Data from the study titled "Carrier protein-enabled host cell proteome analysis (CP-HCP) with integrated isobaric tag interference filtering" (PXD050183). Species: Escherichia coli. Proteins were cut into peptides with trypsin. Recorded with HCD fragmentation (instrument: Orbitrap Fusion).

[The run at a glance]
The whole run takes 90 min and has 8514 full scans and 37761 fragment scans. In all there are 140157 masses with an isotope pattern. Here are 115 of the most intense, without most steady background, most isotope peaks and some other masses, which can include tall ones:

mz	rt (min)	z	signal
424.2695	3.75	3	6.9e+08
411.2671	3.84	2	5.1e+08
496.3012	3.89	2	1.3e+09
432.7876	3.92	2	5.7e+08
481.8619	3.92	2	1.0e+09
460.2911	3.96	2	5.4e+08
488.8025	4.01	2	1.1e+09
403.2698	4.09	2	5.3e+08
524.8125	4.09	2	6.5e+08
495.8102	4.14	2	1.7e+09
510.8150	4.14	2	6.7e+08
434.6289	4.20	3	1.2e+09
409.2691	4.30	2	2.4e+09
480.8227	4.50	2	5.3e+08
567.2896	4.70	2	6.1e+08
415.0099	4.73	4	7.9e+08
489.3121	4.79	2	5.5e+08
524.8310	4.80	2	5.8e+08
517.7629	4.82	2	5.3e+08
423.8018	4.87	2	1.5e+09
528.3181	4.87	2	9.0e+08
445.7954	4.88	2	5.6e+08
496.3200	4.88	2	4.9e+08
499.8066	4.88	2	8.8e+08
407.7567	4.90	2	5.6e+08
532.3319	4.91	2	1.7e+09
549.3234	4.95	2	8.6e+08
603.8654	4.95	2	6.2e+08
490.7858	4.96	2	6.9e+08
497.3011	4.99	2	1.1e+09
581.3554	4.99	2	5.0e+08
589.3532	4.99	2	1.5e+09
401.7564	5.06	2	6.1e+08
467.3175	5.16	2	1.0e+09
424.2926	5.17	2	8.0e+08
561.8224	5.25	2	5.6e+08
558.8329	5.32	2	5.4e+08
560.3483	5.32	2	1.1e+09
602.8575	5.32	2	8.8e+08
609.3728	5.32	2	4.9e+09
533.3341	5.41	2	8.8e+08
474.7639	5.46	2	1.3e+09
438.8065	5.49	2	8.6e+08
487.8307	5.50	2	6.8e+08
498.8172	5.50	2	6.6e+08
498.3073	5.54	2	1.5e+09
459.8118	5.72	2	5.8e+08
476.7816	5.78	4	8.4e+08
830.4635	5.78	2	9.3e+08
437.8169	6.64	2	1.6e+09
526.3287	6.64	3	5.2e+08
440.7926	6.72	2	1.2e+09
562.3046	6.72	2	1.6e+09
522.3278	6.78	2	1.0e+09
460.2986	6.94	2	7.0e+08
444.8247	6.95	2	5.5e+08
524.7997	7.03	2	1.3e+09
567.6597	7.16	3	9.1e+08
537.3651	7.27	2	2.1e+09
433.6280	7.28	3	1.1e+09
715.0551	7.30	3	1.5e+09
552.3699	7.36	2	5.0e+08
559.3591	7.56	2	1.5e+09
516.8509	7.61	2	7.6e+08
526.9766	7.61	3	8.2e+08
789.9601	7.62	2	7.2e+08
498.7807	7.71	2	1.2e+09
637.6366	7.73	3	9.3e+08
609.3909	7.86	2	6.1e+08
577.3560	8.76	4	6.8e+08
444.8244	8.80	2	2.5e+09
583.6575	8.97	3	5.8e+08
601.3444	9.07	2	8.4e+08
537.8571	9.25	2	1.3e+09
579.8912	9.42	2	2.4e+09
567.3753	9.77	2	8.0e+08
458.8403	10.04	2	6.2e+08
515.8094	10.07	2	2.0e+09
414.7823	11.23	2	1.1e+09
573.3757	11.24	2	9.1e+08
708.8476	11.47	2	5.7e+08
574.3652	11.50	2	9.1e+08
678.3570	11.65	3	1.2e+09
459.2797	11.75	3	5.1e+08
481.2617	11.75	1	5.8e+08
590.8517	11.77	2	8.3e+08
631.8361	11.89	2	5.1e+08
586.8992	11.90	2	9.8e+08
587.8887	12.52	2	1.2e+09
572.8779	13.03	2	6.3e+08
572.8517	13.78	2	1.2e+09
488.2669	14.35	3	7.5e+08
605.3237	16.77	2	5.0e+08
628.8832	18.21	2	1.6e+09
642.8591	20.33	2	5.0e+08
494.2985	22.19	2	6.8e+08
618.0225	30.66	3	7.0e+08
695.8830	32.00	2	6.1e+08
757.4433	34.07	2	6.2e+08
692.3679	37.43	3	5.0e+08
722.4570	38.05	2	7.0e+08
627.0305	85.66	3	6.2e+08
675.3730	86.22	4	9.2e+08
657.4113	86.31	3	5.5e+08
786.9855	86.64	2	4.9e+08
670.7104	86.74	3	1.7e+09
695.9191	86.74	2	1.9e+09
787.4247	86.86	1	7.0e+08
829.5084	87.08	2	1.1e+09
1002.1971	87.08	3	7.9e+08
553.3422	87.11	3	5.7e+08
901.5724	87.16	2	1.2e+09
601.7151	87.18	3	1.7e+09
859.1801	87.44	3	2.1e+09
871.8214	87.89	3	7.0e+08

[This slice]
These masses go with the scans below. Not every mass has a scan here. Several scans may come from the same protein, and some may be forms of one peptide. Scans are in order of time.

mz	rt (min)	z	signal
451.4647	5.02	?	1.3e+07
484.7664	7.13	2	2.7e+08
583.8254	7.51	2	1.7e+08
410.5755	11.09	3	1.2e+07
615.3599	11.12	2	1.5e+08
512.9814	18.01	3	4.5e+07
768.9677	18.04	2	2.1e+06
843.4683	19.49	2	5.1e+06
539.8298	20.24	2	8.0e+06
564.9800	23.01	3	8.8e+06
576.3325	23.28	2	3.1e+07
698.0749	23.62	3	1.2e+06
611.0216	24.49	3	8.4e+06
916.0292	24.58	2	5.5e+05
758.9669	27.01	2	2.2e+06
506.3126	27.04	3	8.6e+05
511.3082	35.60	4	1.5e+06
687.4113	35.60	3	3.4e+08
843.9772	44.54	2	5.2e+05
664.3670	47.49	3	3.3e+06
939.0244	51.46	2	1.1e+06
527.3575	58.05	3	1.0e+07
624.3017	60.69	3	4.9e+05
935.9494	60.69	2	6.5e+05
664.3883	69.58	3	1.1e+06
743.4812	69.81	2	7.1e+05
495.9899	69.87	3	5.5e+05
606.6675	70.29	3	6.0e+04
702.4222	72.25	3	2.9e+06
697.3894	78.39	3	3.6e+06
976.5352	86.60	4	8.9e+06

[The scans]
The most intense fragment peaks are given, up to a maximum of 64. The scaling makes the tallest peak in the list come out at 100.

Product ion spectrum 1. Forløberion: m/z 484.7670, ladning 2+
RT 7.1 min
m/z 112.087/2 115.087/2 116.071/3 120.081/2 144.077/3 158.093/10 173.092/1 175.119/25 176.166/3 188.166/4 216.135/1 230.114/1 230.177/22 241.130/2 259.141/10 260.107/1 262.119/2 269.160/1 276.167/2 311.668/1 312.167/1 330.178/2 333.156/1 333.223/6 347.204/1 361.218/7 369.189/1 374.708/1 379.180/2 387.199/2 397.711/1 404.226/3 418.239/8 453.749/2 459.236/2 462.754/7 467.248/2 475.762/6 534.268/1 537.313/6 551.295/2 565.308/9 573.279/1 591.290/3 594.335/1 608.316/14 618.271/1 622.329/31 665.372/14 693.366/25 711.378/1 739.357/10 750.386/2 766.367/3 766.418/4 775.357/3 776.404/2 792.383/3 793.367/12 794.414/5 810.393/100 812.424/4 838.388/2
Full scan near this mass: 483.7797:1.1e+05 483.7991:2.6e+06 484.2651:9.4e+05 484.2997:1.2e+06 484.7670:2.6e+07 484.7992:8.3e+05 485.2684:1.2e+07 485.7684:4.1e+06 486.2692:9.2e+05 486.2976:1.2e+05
Fragment ions:
- 175.119: y1
- 276.167: y2
- 347.204: y3
- 404.226: y4
- 551.295: y5
- 608.316: y6
- 361.218: b1
- 418.239: b2
- 565.308: b3
- 622.329: b4
- 693.366: b5
- 794.414: b6
- 158.093: y1-NH3
- 259.141: y2-NH3
- 330.178: y3-NH3
- 387.199: y4-NH3
- 534.268: y5-NH3
- 591.290: y6-NH3
- 776.404: b6-H2O
- 333.223: a1
- 537.313: a3
- 594.335: a4
- 665.372: a5
- 766.418: a6
- 475.762: precursor-H2O++
- 173.092: internal AT
- 230.114: internal GAT
- 262.119: internal GFG
- 333.156: internal GFGA
- 112.087: immonium R-NH3
- 120.081: immonium F
Proposed sequence: (+229.16)-MGFGATR (99%)

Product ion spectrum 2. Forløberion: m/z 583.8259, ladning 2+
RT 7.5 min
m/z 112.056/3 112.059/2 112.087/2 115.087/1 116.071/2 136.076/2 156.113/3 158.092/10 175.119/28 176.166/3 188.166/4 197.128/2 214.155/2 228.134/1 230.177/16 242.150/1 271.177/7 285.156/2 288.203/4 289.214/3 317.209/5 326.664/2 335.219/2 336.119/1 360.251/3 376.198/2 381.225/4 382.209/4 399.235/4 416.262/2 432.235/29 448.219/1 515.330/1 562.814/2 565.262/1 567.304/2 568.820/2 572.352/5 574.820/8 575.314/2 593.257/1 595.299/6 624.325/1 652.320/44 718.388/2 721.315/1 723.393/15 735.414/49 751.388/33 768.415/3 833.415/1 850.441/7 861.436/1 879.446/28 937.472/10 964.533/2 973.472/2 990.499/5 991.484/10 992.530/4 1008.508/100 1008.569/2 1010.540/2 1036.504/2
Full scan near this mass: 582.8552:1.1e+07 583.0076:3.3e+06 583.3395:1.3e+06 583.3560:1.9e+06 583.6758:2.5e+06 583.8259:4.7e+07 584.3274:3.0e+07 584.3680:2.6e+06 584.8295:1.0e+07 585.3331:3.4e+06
Fragment ions:
- 175.119: y1
- 288.203: y2
- 416.262: y3
- 515.330: y4
- 572.352: y5
- 735.414: y6
- 850.441: y7
- 595.299: b3
- 652.320: b4
- 751.388: b5
- 879.446: b6
- 992.530: b7
- 158.092: y1-NH3
- 271.177: y2-NH3
- 399.235: y3-NH3
- 718.388: y6-NH3
- 833.415: y7-NH3
- 861.436: b6-H2O
- 567.304: a3
- 964.533: a7
- 574.820: precursor-H2O++
- 575.314: precursor-NH3++
- 214.155: internal QL-CO
- 228.134: internal VQ
- 242.150: internal QL
- 285.156: internal GVQ
- 336.119: internal DYG
- 448.219: internal YGVQ
- 112.087: immonium R-NH3
- 136.076: immonium Y
Proposed sequence: (+229.16)-SDYGVQLR (99%)

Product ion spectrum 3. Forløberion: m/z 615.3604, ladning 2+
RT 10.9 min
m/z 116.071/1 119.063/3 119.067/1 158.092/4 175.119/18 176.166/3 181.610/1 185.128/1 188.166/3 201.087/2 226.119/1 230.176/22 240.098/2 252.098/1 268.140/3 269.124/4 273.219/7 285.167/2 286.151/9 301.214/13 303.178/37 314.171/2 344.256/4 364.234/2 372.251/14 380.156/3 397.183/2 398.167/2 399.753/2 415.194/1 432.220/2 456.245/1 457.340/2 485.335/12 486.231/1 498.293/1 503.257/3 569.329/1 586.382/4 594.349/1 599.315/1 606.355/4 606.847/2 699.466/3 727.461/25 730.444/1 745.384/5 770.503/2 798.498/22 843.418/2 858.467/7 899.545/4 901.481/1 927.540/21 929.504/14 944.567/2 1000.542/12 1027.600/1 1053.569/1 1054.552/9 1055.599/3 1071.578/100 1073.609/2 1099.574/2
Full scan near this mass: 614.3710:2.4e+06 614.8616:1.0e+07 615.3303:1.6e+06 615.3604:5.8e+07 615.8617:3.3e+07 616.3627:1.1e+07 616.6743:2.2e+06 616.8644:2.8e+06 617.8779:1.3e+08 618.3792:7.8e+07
Fragment ions:
- 175.119: y1
- 303.178: y2
- 432.220: y3
- 503.257: y4
- 745.384: y6
- 858.467: y7
- 929.504: y8
- 727.461: b5
- 798.498: b6
- 927.540: b7
- 1055.599: b8
- 158.092: y1-NH3
- 285.167: y2-H2O
- 286.151: y2-NH3
- 415.194: y3-NH3
- 486.231: y4-NH3
- 599.315: y5-NH3
- 899.545: a7
- 1027.600: a8
- 606.355: precursor-H2O++
- 606.847: precursor-NH3++
- 185.128: internal AL
- 201.087: internal AE
- 314.171: internal ALE
Proposed sequence: (+229.16)-AALELAEQR (99%)

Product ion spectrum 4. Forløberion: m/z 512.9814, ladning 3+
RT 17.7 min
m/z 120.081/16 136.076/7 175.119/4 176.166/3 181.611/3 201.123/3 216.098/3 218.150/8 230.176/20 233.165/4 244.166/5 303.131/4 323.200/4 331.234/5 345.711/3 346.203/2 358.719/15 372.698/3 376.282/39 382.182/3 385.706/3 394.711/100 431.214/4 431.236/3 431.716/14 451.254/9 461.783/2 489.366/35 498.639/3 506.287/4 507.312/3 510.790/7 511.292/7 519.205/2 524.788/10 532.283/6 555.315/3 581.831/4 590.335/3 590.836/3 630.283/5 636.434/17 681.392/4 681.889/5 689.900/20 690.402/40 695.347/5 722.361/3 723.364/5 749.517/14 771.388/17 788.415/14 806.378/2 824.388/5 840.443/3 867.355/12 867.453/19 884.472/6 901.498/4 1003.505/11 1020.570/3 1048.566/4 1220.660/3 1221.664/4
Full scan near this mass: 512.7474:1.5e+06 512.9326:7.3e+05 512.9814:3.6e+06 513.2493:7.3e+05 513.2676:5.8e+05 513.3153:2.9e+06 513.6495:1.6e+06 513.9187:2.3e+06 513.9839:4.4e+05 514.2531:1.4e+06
Fragment ions:
- 376.282: y1
- 489.366: y2
- 636.434: y3
- 749.517: y4
- 788.415: b5
- 394.711: b5++
- 901.498: b6
- 451.254: b6++
- 1048.566: b7
- 524.788: b7++
- 555.315: b3-NH3
- 771.388: b5-NH3
- 385.706: b5-H2O++
- 884.472: b6-NH3
- 1020.570: a7
- 120.081: immonium F
Proposed sequence: (+229.16)-REGTDLFLK(+229.16) (99%)

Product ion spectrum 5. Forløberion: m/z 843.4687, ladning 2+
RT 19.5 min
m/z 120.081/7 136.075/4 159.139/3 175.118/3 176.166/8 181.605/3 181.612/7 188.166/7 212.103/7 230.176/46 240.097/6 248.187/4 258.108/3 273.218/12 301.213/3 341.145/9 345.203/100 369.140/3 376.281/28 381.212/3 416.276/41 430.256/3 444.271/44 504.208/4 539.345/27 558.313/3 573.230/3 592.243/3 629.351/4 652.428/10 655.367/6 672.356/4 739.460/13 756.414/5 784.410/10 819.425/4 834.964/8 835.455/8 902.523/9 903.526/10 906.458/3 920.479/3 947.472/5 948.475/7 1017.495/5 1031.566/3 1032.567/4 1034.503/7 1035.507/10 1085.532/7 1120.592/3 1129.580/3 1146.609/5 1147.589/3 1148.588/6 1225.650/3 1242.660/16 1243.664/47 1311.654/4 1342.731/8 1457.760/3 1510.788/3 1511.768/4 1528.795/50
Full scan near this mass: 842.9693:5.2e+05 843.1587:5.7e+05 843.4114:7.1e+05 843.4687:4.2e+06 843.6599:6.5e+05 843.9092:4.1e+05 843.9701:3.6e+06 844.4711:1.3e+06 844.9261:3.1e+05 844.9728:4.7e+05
Fragment ions:
- 376.281: y1
- 539.345: y2
- 652.428: y3
- 739.460: y4
- 902.523: y5
- 1031.566: y6
- 1242.660: y8
- 345.203: b1
- 444.271: b2
- 655.367: b4
- 784.410: b5
- 947.472: b6
- 1034.503: b7
- 1147.589: b8
- 1225.650: y8-NH3
- 1017.495: b7-NH3
- 1129.580: b8-H2O
- 416.276: a2
- 756.414: a5
- 834.964: precursor-NH3++
- 212.103: internal PN
- 504.208: internal PNEY
- 136.075: immonium Y
- 903.526: y5 M+1
- 1032.567: y6 M+1
Proposed sequence: (+229.16)-DVPNEYSIYK(+229.16) (99%)

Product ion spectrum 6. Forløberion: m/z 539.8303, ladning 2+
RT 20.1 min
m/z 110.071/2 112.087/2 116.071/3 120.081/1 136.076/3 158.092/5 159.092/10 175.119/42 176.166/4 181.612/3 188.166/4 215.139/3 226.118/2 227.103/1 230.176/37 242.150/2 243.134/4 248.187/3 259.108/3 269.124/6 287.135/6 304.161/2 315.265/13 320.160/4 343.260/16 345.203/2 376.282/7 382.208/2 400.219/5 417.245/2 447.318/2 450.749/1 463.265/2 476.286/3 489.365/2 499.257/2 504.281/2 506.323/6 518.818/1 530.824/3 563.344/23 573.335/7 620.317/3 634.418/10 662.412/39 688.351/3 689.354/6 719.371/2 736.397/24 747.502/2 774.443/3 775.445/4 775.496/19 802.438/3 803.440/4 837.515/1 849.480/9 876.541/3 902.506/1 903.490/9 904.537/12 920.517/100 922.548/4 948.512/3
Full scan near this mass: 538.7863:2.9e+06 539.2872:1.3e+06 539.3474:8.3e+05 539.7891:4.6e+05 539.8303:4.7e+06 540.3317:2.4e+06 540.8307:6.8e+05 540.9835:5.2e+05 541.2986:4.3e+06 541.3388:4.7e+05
Fragment ions:
- 175.119: y1
- 304.161: y2
- 417.245: y3
- 573.335: y5
- 736.397: y6
- 343.260: b1
- 506.323: b2
- 563.344: b3
- 662.412: b4
- 775.496: b5
- 904.537: b6
- 158.092: y1-NH3
- 287.135: y2-NH3
- 400.219: y3-NH3
- 719.371: y6-NH3
- 315.265: a1
- 634.418: a4
- 747.502: a5
- 876.541: a6
- 530.824: precursor-H2O++
- 215.139: internal LE-CO
- 243.134: internal LE
- 320.160: internal YGV
- 112.087: immonium R-NH3
- 136.076: immonium Y
Proposed sequence: (+229.16)-IYGVLER (99%)

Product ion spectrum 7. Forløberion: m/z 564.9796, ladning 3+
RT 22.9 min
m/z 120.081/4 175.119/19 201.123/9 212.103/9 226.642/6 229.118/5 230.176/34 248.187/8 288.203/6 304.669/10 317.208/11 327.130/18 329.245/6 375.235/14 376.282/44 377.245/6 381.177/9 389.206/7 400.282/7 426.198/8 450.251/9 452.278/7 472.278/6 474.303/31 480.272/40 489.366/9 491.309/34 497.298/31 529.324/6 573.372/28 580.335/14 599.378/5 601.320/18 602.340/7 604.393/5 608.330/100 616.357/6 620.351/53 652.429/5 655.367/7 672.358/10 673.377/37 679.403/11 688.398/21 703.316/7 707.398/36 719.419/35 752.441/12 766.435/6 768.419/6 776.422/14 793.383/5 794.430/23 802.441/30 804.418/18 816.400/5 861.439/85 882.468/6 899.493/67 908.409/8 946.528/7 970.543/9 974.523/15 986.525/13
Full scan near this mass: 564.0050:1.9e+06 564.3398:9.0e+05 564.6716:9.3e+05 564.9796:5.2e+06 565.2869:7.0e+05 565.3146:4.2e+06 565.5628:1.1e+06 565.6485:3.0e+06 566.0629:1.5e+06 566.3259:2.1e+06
Fragment ions:
- 175.119: y1
- 288.203: y2
- 375.235: y3
- 474.303: y4
- 573.372: y5
- 688.398: y6
- 802.441: y7
- 899.493: y8
- 450.251: y8++
- 986.525: y9
- 608.330: b3
- 707.398: b4
- 794.430: b5
- 882.468: y8-NH3
- 766.435: a5
- 201.123: internal SI
- 212.103: internal PN
- 327.130: internal PND
- 426.198: internal PNDV
Proposed sequence: (+229.16)-SYQVSPNDVVSIR (99%)

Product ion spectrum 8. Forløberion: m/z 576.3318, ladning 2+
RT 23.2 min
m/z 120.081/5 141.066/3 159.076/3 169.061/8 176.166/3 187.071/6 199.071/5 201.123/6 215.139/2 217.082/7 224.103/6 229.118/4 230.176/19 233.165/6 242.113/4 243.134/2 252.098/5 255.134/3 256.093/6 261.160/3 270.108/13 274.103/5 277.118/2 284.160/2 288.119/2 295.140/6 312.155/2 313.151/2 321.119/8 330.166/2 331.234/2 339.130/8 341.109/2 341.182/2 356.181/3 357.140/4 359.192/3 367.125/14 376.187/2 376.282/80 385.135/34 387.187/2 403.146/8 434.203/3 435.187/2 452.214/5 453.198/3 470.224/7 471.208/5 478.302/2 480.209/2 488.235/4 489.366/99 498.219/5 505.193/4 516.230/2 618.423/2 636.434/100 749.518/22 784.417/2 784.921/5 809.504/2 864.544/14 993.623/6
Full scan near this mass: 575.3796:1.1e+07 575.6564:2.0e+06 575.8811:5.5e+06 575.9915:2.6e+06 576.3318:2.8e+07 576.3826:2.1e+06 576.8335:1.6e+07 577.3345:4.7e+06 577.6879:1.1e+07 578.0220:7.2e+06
Against scan 4, this peptide measures about 385.27 Da lighter. Recurring here: that scan's y1, y2, y3 and y4. Shifted by that mass: scan 4's b5 to 403.146 (b4 here), b6 to 516.230 (b5 here).
Fragment ions:
- 376.282: y1
- 489.366: y2
- 636.434: y3
- 749.518: y4
- 864.544: y5
- 187.071: b2
- 288.119: b3
- 403.146: b4
- 516.230: b5
- 618.423: y3-H2O
- 169.061: b2-H2O
- 270.108: b3-H2O
- 385.135: b4-H2O
- 498.219: b5-H2O
- 159.076: a2
- 488.235: a5
- 199.071: internal TD-H2O
- 201.123: internal DL-CO
- 217.082: internal TD
- 229.118: internal DL
- 233.165: internal LF-CO
- 256.093: internal GTD-H2O
- 261.160: internal LF
- 274.103: internal GTD
- 312.155: internal TDL-H2O
- 330.166: internal TDL
- 376.187: internal DLF
- 387.187: internal GTDL
- 120.081: immonium F
Proposed sequence: EGTDLFLK(+229.16) (99%)

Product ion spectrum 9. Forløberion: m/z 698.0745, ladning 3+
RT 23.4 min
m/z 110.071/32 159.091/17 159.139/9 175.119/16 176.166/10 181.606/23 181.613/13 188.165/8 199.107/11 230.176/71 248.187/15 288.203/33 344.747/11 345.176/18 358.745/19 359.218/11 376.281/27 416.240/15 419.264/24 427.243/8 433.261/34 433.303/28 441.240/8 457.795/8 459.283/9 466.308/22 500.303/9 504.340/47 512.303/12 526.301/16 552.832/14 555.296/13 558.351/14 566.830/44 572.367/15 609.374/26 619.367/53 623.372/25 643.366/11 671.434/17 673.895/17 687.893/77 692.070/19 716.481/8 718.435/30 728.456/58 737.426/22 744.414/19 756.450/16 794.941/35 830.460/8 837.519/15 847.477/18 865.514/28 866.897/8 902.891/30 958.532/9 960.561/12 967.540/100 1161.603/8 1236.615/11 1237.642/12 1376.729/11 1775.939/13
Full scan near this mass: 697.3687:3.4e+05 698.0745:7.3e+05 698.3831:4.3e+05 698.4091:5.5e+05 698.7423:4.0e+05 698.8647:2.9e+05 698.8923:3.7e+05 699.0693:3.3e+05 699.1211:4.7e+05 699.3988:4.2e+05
Fragment ions:
- 376.281: y1
- 433.303: y2
- 504.340: y3
- 619.367: y4
- 718.435: y5
- 847.477: y6
- 960.561: y7
- 1376.729: y10
- 359.218: b1
- 716.481: b2
- 358.745: b2++
- 457.795: b4++
- 566.830: b5++
- 623.372: b6++
- 687.893: b7++
- 737.426: b8++
- 794.941: b9++
- 830.460: b10++
- 1161.603: y8-NH3
- 692.070: precursor-H2O+++
- 159.091: immonium W
Proposed sequence: (+229.16)-EK(+229.16)PTW(+31.99)LEVDAGK(+229.16) (90%)

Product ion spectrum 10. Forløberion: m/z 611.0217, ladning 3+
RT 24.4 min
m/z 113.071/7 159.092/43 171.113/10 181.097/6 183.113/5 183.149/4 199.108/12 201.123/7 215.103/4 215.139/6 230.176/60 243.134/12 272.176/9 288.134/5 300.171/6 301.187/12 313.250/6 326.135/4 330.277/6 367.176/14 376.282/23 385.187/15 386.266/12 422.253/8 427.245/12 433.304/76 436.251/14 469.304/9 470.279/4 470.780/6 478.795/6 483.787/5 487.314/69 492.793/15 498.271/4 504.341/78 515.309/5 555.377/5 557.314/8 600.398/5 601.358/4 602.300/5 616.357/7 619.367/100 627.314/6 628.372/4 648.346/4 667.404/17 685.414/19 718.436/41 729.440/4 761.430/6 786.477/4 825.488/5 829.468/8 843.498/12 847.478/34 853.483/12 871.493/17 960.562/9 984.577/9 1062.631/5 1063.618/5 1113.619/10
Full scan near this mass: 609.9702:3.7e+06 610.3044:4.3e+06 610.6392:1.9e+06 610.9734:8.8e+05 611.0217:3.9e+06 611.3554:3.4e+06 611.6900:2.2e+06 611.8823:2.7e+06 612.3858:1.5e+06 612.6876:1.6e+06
Compared with scan 9, this peptide measures about 261.16 Da lighter. Shared peaks include scan 9's y1, y2, y3, y4, y5, y6 and y7. Moved by the same mass, divided by the ion's charge: that scan's b5++ to 436.251, b6++ to 492.793, b7++ to 557.314.
Fragment ions:
- 376.282: y1
- 433.304: y2
- 504.341: y3
- 619.367: y4
- 718.436: y5
- 847.478: y6
- 960.562: y7
- 487.314: b2
- 685.414: b4
- 871.493: b5
- 436.251: b5++
- 984.577: b6
- 492.793: b6++
- 1113.619: b7
- 557.314: b7++
- 601.358: y4-H2O
- 829.468: y6-H2O
- 469.304: b2-H2O
- 470.279: b2-NH3
- 667.404: b4-H2O
- 853.483: b5-H2O
- 427.245: b5-H2O++
- 483.787: b6-H2O++
- 843.498: a5
- 171.113: internal PT-CO
- 181.097: internal PT-H2O
- 199.108: internal PT
- 215.103: internal VD
- 215.139: internal LE-CO
- 243.134: internal LE
- 272.176: internal WL-CO
- 288.134: internal TW
- 300.171: internal WL
- 367.176: internal PTW-H2O
- 385.187: internal PTW
- 498.271: internal PTWL
- 627.314: internal PTWLE
- 159.092: immonium W
Proposed sequence: EK(+229.16)PTWLEVDAGK(+229.16) (99%)

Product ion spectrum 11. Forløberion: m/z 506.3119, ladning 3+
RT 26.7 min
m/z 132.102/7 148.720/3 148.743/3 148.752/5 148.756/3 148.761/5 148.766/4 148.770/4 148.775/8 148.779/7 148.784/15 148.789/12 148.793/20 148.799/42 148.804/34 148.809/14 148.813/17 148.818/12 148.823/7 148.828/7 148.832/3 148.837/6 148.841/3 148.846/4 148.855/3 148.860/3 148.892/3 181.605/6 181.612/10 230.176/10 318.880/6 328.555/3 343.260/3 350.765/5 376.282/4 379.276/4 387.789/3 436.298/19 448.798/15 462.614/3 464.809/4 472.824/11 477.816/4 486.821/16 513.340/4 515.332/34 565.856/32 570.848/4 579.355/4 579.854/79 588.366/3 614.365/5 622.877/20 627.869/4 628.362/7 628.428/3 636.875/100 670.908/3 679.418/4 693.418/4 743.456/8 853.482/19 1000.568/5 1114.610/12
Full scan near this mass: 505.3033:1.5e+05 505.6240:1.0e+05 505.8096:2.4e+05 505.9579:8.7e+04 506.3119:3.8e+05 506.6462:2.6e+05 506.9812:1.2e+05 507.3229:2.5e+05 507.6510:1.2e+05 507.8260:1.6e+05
Fragment ions:
- 132.102: y1
- 343.260: b1
- 350.765: b2++
- 379.276: b3++
- 436.298: b4++
- 486.821: b5++
- 515.332: b6++
- 579.854: b7++
- 636.875: b8++
- 693.418: b9++
- 477.816: b5-H2O++
- 570.848: b7-H2O++
- 627.869: b8-H2O++
- 628.362: b8-NH3++
Proposed sequence: (+229.16)-LK(+229.16)GNTGENLL (99%)

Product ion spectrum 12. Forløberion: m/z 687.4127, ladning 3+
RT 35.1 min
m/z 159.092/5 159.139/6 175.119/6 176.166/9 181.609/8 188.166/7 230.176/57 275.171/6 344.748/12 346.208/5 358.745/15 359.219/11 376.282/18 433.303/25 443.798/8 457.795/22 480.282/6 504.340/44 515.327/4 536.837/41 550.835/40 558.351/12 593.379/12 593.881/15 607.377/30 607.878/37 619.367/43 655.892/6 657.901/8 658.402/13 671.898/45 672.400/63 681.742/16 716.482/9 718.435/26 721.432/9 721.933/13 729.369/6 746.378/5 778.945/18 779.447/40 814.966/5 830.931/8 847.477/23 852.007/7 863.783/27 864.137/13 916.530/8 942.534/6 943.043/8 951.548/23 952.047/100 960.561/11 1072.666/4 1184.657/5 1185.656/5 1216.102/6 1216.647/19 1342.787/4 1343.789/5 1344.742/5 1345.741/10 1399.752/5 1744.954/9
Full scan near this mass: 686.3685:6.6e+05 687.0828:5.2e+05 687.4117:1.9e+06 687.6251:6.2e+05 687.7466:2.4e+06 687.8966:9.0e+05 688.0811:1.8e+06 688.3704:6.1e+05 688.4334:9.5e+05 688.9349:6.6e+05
Compared with scan 10, the neutral mass is about 229.17 Da heavier. The peaks in common include scan 10's y1, y2, y3, y4, y5, y6 and y7. Moved by the same mass, divided by the ion's charge: that scan's b2 to 716.482, b5++ to 550.835, b6++ to 607.377, b7 to 1342.787, b7++ to 671.898.
Fragment ions:
- 376.282: y1
- 433.303: y2
- 504.340: y3
- 619.367: y4
- 718.435: y5
- 847.477: y6
- 960.561: y7
- 1344.742: y10
- 359.219: b1
- 716.482: b2
- 358.745: b2++
- 457.795: b4++
- 550.835: b5++
- 607.377: b6++
- 1342.787: b7
- 671.898: b7++
- 721.432: b8++
- 778.945: b9++
- 681.742: precursor-NH3+++
- 159.092: immonium W
- 607.878: b6++ M+1
- 672.400: b7++ M+1
- 721.933: b8++ M+1
- 1343.789: b7 M+1
Proposed sequence: (+229.16)-EK(+229.16)PTWLEVDAGK(+229.16) (99%)

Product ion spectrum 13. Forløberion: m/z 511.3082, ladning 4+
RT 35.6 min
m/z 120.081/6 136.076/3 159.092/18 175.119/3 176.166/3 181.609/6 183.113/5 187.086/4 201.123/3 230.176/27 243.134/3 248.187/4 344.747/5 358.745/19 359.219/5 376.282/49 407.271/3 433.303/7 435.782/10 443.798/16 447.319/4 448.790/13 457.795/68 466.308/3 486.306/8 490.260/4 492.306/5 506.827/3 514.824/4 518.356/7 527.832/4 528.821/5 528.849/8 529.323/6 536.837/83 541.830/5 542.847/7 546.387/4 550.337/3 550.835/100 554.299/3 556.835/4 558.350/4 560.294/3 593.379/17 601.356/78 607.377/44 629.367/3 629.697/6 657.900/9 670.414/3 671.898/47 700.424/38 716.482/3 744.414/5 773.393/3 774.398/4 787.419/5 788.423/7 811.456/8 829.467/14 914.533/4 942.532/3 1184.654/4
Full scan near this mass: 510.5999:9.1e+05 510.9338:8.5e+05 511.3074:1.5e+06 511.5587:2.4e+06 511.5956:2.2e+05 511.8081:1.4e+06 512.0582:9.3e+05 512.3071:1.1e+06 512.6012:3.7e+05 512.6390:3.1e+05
Compared with scan 12, this peptide measures about 18.01 Da lighter. Shared peaks include that scan's b2, b2++, b4++, b5++, b6++, b7++, y1 and y2. Shifted by that mass: that scan's y4 to 601.356, y5 to 700.424, y6 to 829.467.
Fragment ions:
- 376.282: y1
- 433.303: y2
- 601.356: y4
- 700.424: y5
- 829.467: y6
- 359.219: b1
- 716.482: b2
- 358.745: b2++
- 407.271: b3++
- 457.795: b4++
- 550.835: b5++
- 607.377: b6++
- 671.898: b7++
- 811.456: y6-H2O
- 448.790: b4-H2O++
- 541.830: b5-H2O++
- 159.092: immonium W
Proposed sequence: (+229.16)-EK(+229.16)PTWLEVD(-18.01)AGK(+229.16) (90%)

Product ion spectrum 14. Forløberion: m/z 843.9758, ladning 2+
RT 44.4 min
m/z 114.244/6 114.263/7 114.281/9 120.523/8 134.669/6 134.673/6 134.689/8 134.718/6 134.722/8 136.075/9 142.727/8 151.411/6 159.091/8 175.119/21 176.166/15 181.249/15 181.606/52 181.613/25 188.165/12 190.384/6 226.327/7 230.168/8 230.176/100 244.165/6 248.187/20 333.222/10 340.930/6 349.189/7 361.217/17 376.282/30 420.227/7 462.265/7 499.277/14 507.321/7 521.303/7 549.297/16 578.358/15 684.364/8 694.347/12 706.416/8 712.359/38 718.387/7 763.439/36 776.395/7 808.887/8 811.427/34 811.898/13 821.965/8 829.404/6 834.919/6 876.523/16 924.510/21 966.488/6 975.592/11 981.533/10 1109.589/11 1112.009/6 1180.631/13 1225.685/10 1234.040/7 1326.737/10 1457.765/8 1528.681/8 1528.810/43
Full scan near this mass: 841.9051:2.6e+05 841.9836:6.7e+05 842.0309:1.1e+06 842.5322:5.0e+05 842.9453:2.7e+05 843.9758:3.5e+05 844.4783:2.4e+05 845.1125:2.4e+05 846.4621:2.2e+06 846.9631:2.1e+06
Fragment ions:
- 376.282: y1
- 507.321: y2
- 578.358: y3
- 706.416: y4
- 763.439: y5
- 876.523: y6
- 975.592: y7
- 1225.685: y9
- 1326.737: y10
- 361.217: b1
- 462.265: b2
- 549.297: b3
- 712.359: b4
- 811.427: b5
- 924.510: b6
- 981.533: b7
- 1109.589: b8
- 1180.631: b9
- 694.347: b4-H2O
- 333.222: a1
- 521.303: a3
- 684.364: a4
- 136.075: immonium Y
Proposed sequence: (+229.16)-MTSYVIGQAMK(+229.16) (99%)

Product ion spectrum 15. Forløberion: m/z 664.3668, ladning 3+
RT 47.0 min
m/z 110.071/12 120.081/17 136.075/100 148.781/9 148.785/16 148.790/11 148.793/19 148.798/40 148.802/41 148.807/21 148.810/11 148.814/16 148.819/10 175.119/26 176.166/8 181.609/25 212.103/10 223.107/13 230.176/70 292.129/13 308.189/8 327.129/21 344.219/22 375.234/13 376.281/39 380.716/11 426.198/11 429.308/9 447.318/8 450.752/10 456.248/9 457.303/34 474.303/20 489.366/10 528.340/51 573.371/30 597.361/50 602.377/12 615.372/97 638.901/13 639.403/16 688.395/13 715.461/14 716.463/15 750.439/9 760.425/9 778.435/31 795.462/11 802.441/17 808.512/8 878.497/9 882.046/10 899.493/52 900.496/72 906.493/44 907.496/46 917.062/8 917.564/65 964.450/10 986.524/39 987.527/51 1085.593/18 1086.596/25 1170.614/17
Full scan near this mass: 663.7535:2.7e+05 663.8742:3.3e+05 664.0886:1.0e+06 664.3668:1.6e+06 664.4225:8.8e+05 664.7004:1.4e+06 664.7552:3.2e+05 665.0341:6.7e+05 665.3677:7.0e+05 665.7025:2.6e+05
Against scan 7, this peptide measures about 298.16 Da heavier. Recurring here: that scan's y1, y3, y4, y5, y6, y7, y8 and y9. Shifted by that mass: that scan's b3 to 906.493 (b6 here).
Fragment ions:
- 175.119: y1
- 375.234: y3
- 474.303: y4
- 573.371: y5
- 688.395: y6
- 802.441: y7
- 899.493: y8
- 986.524: y9
- 1085.593: y10
- 615.372: b4
- 778.435: b5
- 906.493: b6
- 760.425: b5-H2O
- 750.439: a5
- 878.497: a6
- 212.103: internal PN
- 292.129: internal YQ
- 327.129: internal PND
- 426.198: internal PNDV
- 136.075: immonium Y
- 907.496: b6 M+1
Proposed sequence: (+229.16)-NIASYQVSPNDVVSIR (99%)

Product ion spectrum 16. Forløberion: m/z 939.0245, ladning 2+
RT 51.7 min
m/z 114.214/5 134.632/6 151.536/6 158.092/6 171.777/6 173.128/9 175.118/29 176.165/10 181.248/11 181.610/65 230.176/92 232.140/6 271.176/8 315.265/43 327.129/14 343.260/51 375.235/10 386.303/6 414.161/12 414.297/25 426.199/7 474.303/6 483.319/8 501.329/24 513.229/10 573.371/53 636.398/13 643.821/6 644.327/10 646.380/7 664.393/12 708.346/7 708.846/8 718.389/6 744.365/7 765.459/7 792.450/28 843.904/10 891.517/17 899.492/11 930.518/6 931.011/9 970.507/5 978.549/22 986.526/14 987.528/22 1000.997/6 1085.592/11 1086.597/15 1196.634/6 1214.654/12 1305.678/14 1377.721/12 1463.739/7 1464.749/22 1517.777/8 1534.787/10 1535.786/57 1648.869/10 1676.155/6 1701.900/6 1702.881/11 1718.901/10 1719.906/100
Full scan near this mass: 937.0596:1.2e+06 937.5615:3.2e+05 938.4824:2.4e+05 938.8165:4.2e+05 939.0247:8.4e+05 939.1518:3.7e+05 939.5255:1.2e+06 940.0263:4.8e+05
Relative to scan 15, this peptide measures about 114.04 Da lighter. Recurring here: that scan's y1, y3, y4, y5, y8, y9 and y10. Shifted by that mass: scan 15's b4 to 501.329 (b3 here), b5 to 664.393 (b4 here), b6 to 792.450 (b5 here).
Fragment ions:
- 175.118: y1
- 375.235: y3
- 474.303: y4
- 573.371: y5
- 899.492: y8
- 986.526: y9
- 1085.592: y10
- 1463.739: y13
- 1534.787: y14
- 343.260: b1
- 414.297: b2
- 501.329: b3
- 664.393: b4
- 792.450: b5
- 891.517: b6
- 978.549: b7
- 158.092: y1-NH3
- 271.176: y2-NH3
- 1196.634: y11-NH3
- 1517.777: y14-NH3
- 483.319: b3-H2O
- 646.380: b4-H2O
- 315.265: a1
- 386.303: a2
- 930.518: precursor-NH3++
- 327.129: internal PND
- 414.161: internal SPND
- 426.199: internal PNDV
- 1086.597: y10 M+1
Proposed sequence: (+229.16)-IASYQVSPNDVVSIR (99%)

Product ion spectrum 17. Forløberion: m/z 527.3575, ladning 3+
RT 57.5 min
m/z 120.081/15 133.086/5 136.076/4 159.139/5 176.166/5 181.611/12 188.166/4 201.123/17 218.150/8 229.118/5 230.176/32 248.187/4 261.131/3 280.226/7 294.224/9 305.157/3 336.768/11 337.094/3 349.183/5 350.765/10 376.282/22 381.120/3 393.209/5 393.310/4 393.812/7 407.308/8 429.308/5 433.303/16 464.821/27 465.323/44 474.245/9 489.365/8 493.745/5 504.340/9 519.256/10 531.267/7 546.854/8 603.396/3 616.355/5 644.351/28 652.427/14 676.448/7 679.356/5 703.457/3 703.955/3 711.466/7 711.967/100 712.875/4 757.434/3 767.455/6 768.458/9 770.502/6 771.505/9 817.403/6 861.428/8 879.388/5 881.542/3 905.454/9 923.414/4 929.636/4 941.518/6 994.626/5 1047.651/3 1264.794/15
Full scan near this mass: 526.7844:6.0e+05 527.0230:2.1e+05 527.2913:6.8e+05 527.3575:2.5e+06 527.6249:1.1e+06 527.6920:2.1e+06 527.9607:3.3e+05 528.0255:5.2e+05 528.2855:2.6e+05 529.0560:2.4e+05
Fragment ions:
- 376.282: y1
- 489.365: y2
- 652.427: y3
- 767.455: y4
- 294.224: b1++
- 350.765: b2++
- 407.308: b3++
- 464.821: b4++
- 136.076: immonium Y
Proposed sequence: (+229.16)-K(+229.16)IIDYIK(+229.16) (60%) or (+229.16)-K(+229.16)LLDYLK(+229.16) (35%)
The sequence fits with Ile and with Leu.

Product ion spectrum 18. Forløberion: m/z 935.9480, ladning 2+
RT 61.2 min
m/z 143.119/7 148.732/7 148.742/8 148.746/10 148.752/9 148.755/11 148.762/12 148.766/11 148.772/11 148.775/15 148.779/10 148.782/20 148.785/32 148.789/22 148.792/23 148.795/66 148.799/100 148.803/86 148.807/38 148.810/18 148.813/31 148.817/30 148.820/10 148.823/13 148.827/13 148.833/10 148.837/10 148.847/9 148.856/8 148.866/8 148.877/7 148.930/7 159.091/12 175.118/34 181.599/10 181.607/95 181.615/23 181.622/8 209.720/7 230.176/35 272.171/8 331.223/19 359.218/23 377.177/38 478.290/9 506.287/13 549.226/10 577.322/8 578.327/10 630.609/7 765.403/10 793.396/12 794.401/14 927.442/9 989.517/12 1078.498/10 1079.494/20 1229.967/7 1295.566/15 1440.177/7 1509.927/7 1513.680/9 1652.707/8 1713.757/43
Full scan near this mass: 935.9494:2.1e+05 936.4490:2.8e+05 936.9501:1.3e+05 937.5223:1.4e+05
Fragment ions:
- 175.118: y1
- 377.177: y3
- 549.226: y5
- 1078.498: y9
- 359.218: b1
- 506.287: b2
- 577.322: b3
- 793.396: b5
- 989.517: b7
- 331.223: a1
- 478.290: a2
- 765.403: a5
- 927.442: precursor-NH3++
- 159.091: immonium W
Proposed sequence: (+229.16)-EFASEPVWFGDSDR (99%)

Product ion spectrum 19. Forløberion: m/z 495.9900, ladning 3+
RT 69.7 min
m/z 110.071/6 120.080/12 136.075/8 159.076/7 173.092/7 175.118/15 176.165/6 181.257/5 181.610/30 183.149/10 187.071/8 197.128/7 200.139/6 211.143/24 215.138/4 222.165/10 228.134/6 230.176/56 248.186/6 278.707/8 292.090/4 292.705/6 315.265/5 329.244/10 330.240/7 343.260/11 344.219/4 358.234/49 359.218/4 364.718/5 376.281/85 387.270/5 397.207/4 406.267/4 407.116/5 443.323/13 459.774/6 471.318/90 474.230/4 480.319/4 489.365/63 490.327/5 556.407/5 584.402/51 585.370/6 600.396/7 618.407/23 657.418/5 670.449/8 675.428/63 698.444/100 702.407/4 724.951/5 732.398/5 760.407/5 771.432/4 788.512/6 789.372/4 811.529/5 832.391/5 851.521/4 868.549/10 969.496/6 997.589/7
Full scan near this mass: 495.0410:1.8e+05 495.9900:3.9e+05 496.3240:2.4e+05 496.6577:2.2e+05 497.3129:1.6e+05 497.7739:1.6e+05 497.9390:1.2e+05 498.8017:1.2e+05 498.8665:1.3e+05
Fragment ions:
- 376.281: y1
- 489.365: y2
- 618.407: y3
- 675.428: y4
- 788.512: y5
- 358.234: b1
- 471.318: b2
- 584.402: b3
- 698.444: b4
- 811.529: b5
- 868.549: b6
- 997.589: b7
- 600.396: y3-H2O
- 657.418: y4-H2O
- 851.521: b6-NH3
- 330.240: a1
- 443.323: a2
- 556.407: a3
- 670.449: a4
- 159.076: internal GE-CO
- 187.071: internal GE
- 200.139: internal IN-CO
- 228.134: internal IN
Proposed sequence: (+229.16)-QIINIGELK(+229.16) (99%)

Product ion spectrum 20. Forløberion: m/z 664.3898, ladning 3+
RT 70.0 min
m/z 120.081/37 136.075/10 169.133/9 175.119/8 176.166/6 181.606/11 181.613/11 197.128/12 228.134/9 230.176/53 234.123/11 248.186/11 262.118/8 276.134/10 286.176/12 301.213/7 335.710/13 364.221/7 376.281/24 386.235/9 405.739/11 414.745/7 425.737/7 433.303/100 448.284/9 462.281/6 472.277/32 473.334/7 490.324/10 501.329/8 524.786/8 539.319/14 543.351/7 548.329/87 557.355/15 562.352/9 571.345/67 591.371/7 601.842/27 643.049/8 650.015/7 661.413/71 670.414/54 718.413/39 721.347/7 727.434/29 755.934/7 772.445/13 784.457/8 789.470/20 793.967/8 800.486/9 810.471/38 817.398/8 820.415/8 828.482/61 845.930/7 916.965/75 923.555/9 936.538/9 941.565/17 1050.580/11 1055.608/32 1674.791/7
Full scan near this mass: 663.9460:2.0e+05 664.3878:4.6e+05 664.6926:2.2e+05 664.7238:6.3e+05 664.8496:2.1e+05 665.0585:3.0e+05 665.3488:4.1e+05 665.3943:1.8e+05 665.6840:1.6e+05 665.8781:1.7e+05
Fragment ions:
- 376.281: y1
- 433.303: y2
- 548.329: y3
- 661.413: y4
- 789.470: y5
- 936.538: y6
- 1050.580: y7
- 472.277: b2
- 571.345: b3
- 670.414: b4
- 727.434: b5
- 828.482: b6
- 941.565: b7
- 1055.608: b8
- 772.445: y5-NH3
- 386.235: y5-H2O++
- 810.471: b6-H2O
- 923.555: b7-H2O
- 543.351: a3
- 800.486: a6
- 228.134: internal QV
- 234.123: internal NF-CO
- 262.118: internal NF
- 276.134: internal FQ
- 120.081: immonium F
Proposed sequence: (+229.16)-NQVVGTINFQLDGK(+229.16) (99%)

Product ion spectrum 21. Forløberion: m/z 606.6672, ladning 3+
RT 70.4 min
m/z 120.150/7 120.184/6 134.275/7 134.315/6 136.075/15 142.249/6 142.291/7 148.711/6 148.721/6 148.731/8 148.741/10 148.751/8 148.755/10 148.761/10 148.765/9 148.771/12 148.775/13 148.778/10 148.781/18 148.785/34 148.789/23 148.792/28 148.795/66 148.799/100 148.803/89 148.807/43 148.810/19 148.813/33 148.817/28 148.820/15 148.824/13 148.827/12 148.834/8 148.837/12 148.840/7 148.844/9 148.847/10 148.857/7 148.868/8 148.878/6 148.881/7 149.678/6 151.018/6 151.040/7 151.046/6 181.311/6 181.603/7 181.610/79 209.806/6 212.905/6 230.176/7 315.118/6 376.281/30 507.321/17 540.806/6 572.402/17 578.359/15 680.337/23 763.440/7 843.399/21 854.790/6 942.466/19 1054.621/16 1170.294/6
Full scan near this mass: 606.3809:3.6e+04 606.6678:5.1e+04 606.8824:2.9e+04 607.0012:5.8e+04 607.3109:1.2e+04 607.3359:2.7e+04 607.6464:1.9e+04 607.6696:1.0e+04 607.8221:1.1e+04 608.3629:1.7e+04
Against scan 14, the neutral mass is about 131.04 Da heavier. The peaks in common include that scan's y1, y2, y3 and y5. Shifted by that mass: that scan's b3 to 680.337 (b4 here), b4 to 843.399 (b5 here), b5 to 942.466 (b6 here).
Fragment ions:
- 376.281: y1
- 507.321: y2
- 578.359: y3
- 763.440: y5
- 680.337: b4
- 843.399: b5
- 942.466: b6
- 136.075: immonium Y
Proposed sequence: (+229.16)-MMTSYVIGQAMK(+229.16) (90%)

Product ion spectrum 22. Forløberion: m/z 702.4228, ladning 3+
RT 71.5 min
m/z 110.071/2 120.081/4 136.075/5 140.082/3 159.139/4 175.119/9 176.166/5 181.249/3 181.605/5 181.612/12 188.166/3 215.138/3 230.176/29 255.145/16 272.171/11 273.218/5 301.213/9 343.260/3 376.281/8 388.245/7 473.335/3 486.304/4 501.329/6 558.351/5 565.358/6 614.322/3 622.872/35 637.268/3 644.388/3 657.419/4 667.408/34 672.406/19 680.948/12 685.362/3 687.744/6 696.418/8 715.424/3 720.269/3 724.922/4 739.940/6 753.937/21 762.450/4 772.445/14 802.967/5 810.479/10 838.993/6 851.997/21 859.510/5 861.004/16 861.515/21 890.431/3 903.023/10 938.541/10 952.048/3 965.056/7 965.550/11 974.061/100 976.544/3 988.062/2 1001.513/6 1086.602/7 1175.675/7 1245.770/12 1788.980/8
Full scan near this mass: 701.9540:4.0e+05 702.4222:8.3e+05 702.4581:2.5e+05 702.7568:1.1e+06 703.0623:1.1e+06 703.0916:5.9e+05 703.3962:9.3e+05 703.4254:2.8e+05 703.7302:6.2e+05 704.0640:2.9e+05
Fragment ions:
- 175.119: y1
- 272.171: y2
- 486.304: y4
- 762.450: y6
- 861.515: y7
- 976.544: y8
- 667.408: y9++
- 724.922: y10++
- 802.967: y12++
- 859.510: y13++
- 903.023: y14++
- 301.213: b1
- 388.245: b2
- 501.329: b3
- 558.351: b4
- 657.419: b5
- 772.445: b6
- 565.358: b7++
- 622.872: b8++
- 672.406: b9++
- 753.937: b10++
- 810.479: b11++
- 861.004: b12++
- 255.145: y2-NH3
- 851.997: b12-H2O++
- 273.218: a1
- 473.335: a3
- 696.418: precursor-H2O+++
- 215.138: internal LT
- 136.075: immonium Y
Proposed sequence: (+229.16)-ASLGVDK(+229.16)DVYLTIPR (99%)

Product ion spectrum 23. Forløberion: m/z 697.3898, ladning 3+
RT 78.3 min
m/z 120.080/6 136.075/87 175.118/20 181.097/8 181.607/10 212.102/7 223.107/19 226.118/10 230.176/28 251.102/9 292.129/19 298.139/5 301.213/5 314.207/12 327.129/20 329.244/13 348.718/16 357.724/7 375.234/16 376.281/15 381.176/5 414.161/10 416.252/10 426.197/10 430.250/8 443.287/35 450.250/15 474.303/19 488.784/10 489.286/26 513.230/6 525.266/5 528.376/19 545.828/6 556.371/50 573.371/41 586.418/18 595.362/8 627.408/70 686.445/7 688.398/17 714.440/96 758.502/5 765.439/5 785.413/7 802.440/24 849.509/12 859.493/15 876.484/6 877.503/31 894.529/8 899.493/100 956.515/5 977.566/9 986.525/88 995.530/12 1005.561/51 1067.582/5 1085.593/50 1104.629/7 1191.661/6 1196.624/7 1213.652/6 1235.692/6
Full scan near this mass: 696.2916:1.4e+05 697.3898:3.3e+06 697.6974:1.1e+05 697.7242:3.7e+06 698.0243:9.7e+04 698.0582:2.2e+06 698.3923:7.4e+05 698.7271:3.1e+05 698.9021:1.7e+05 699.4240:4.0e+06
Compared with scan 15, the neutral mass is about 99.07 Da heavier. Recurring here: scan 15's y3, y4, y5, y6, y7, y8, y9 and y10. Shifted by that mass: that scan's b4 to 714.440 (b5 here), b5 to 877.503 (b6 here), b6 to 1005.561 (b7 here).
Fragment ions:
- 175.118: y1
- 375.234: y3
- 474.303: y4
- 573.371: y5
- 688.398: y6
- 802.440: y7
- 899.493: y8
- 450.250: y8++
- 986.525: y9
- 1085.593: y10
- 1213.652: y11
- 627.408: b4
- 714.440: b5
- 877.503: b6
- 1005.561: b7
- 1104.629: b8
- 1191.661: b9
- 785.413: y7-NH3
- 1067.582: y10-H2O
- 1196.624: y11-NH3
- 859.493: b6-H2O
- 977.566: a7
- 212.102: internal PN
- 223.107: internal SY-CO
- 251.102: internal SY
- 292.129: internal YQ
- 327.129: internal PND
- 414.161: internal SPND
- 426.197: internal PNDV
- 525.266: internal PNDVV
- 136.075: immonium Y
Proposed sequence: (+229.16)-VNIASYQVSPNDVVSIR (99%)

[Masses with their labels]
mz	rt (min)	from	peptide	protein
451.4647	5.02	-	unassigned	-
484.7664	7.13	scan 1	(+229.16)-MGFGATR	rpsD
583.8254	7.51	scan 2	(+229.16)-SDYGVQLR	rpsD
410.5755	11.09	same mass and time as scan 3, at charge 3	(+229.16)-AALELAEQR	rpsD
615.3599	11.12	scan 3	(+229.16)-AALELAEQR	rpsD
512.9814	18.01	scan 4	(+229.16)-REGTDLFLK(+229.16)	rpsD
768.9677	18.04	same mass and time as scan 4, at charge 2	(+229.16)-REGTDLFLK(+229.16)	rpsD
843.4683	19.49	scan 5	(+229.16)-DVPNEYSIYK(+229.16)	dacA
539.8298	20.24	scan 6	(+229.16)-IYGVLER	rpsD
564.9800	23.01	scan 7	(+229.16)-SYQVSPNDVVSIR	rpsD
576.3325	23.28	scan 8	EGTDLFLK(+229.16)	rpsD
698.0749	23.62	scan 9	(+229.16)-EK(+229.16)PTW(+31.99)LEVDAGK(+229.16)	rpsD
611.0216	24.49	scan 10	EK(+229.16)PTWLEVDAGK(+229.16)	rpsD
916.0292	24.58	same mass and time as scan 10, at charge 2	EK(+229.16)PTWLEVDAGK(+229.16)	rpsD
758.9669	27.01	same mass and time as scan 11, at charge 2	(+229.16)-LK(+229.16)GNTGENLL	rpsD
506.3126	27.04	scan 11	(+229.16)-LK(+229.16)GNTGENLL	rpsD
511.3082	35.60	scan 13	(+229.16)-EK(+229.16)PTWLEVD(-18.01)AGK(+229.16)	rpsD
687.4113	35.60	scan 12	(+229.16)-EK(+229.16)PTWLEVDAGK(+229.16)	rpsD
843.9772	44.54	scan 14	(+229.16)-MTSYVIGQAMK(+229.16)	dacA
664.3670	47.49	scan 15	(+229.16)-NIASYQVSPNDVVSIR	rpsD
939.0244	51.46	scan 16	(+229.16)-IASYQVSPNDVVSIR	rpsD
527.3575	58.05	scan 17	(+229.16)-K(+229.16)IIDYIK(+229.16) (I or L uncertain)	dacA (or a close relative)
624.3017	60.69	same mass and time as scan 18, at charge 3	(+229.16)-EFASEPVWFGDSDR	dacA
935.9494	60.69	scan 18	(+229.16)-EFASEPVWFGDSDR	dacA
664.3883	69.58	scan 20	(+229.16)-NQVVGTINFQLDGK(+229.16)	dacA
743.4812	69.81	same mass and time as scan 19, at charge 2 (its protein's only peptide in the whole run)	(+229.16)-QIINIGELK(+229.16)	hisF (rests on one peptide)
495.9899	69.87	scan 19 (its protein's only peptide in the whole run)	(+229.16)-QIINIGELK(+229.16)	hisF (rests on one peptide)
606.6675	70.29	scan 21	(+229.16)-MMTSYVIGQAMK(+229.16)	dacA
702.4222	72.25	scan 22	(+229.16)-ASLGVDK(+229.16)DVYLTIPR	dacA
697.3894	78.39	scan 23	(+229.16)-VNIASYQVSPNDVVSIR	rpsD
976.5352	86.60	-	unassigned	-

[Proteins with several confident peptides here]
- Scans 1, 2, 3, 4, 6, 7, 8, 9, 10, 11, 12, 13, 15, 16 and 23: 12 peptides of Small ribosomal subunit protein uS4 (rpsD, P0A7W0). These scans cover residues 14-22, 49-56, 64-70, 82-91, 105-111, 130-146 and 157-177 of its 206 residues.
- Scans 5, 14, 17, 18, 20, 21 and 22: 7 peptides of D-alanyl-D-alanine carboxypeptidase DacA (dacA, P0AEB4). These scans cover residues 77-88, 204-213, 303-331, 355-368 and 389-395 of its 403 residues. 1 of the peptides could also come from a close relative.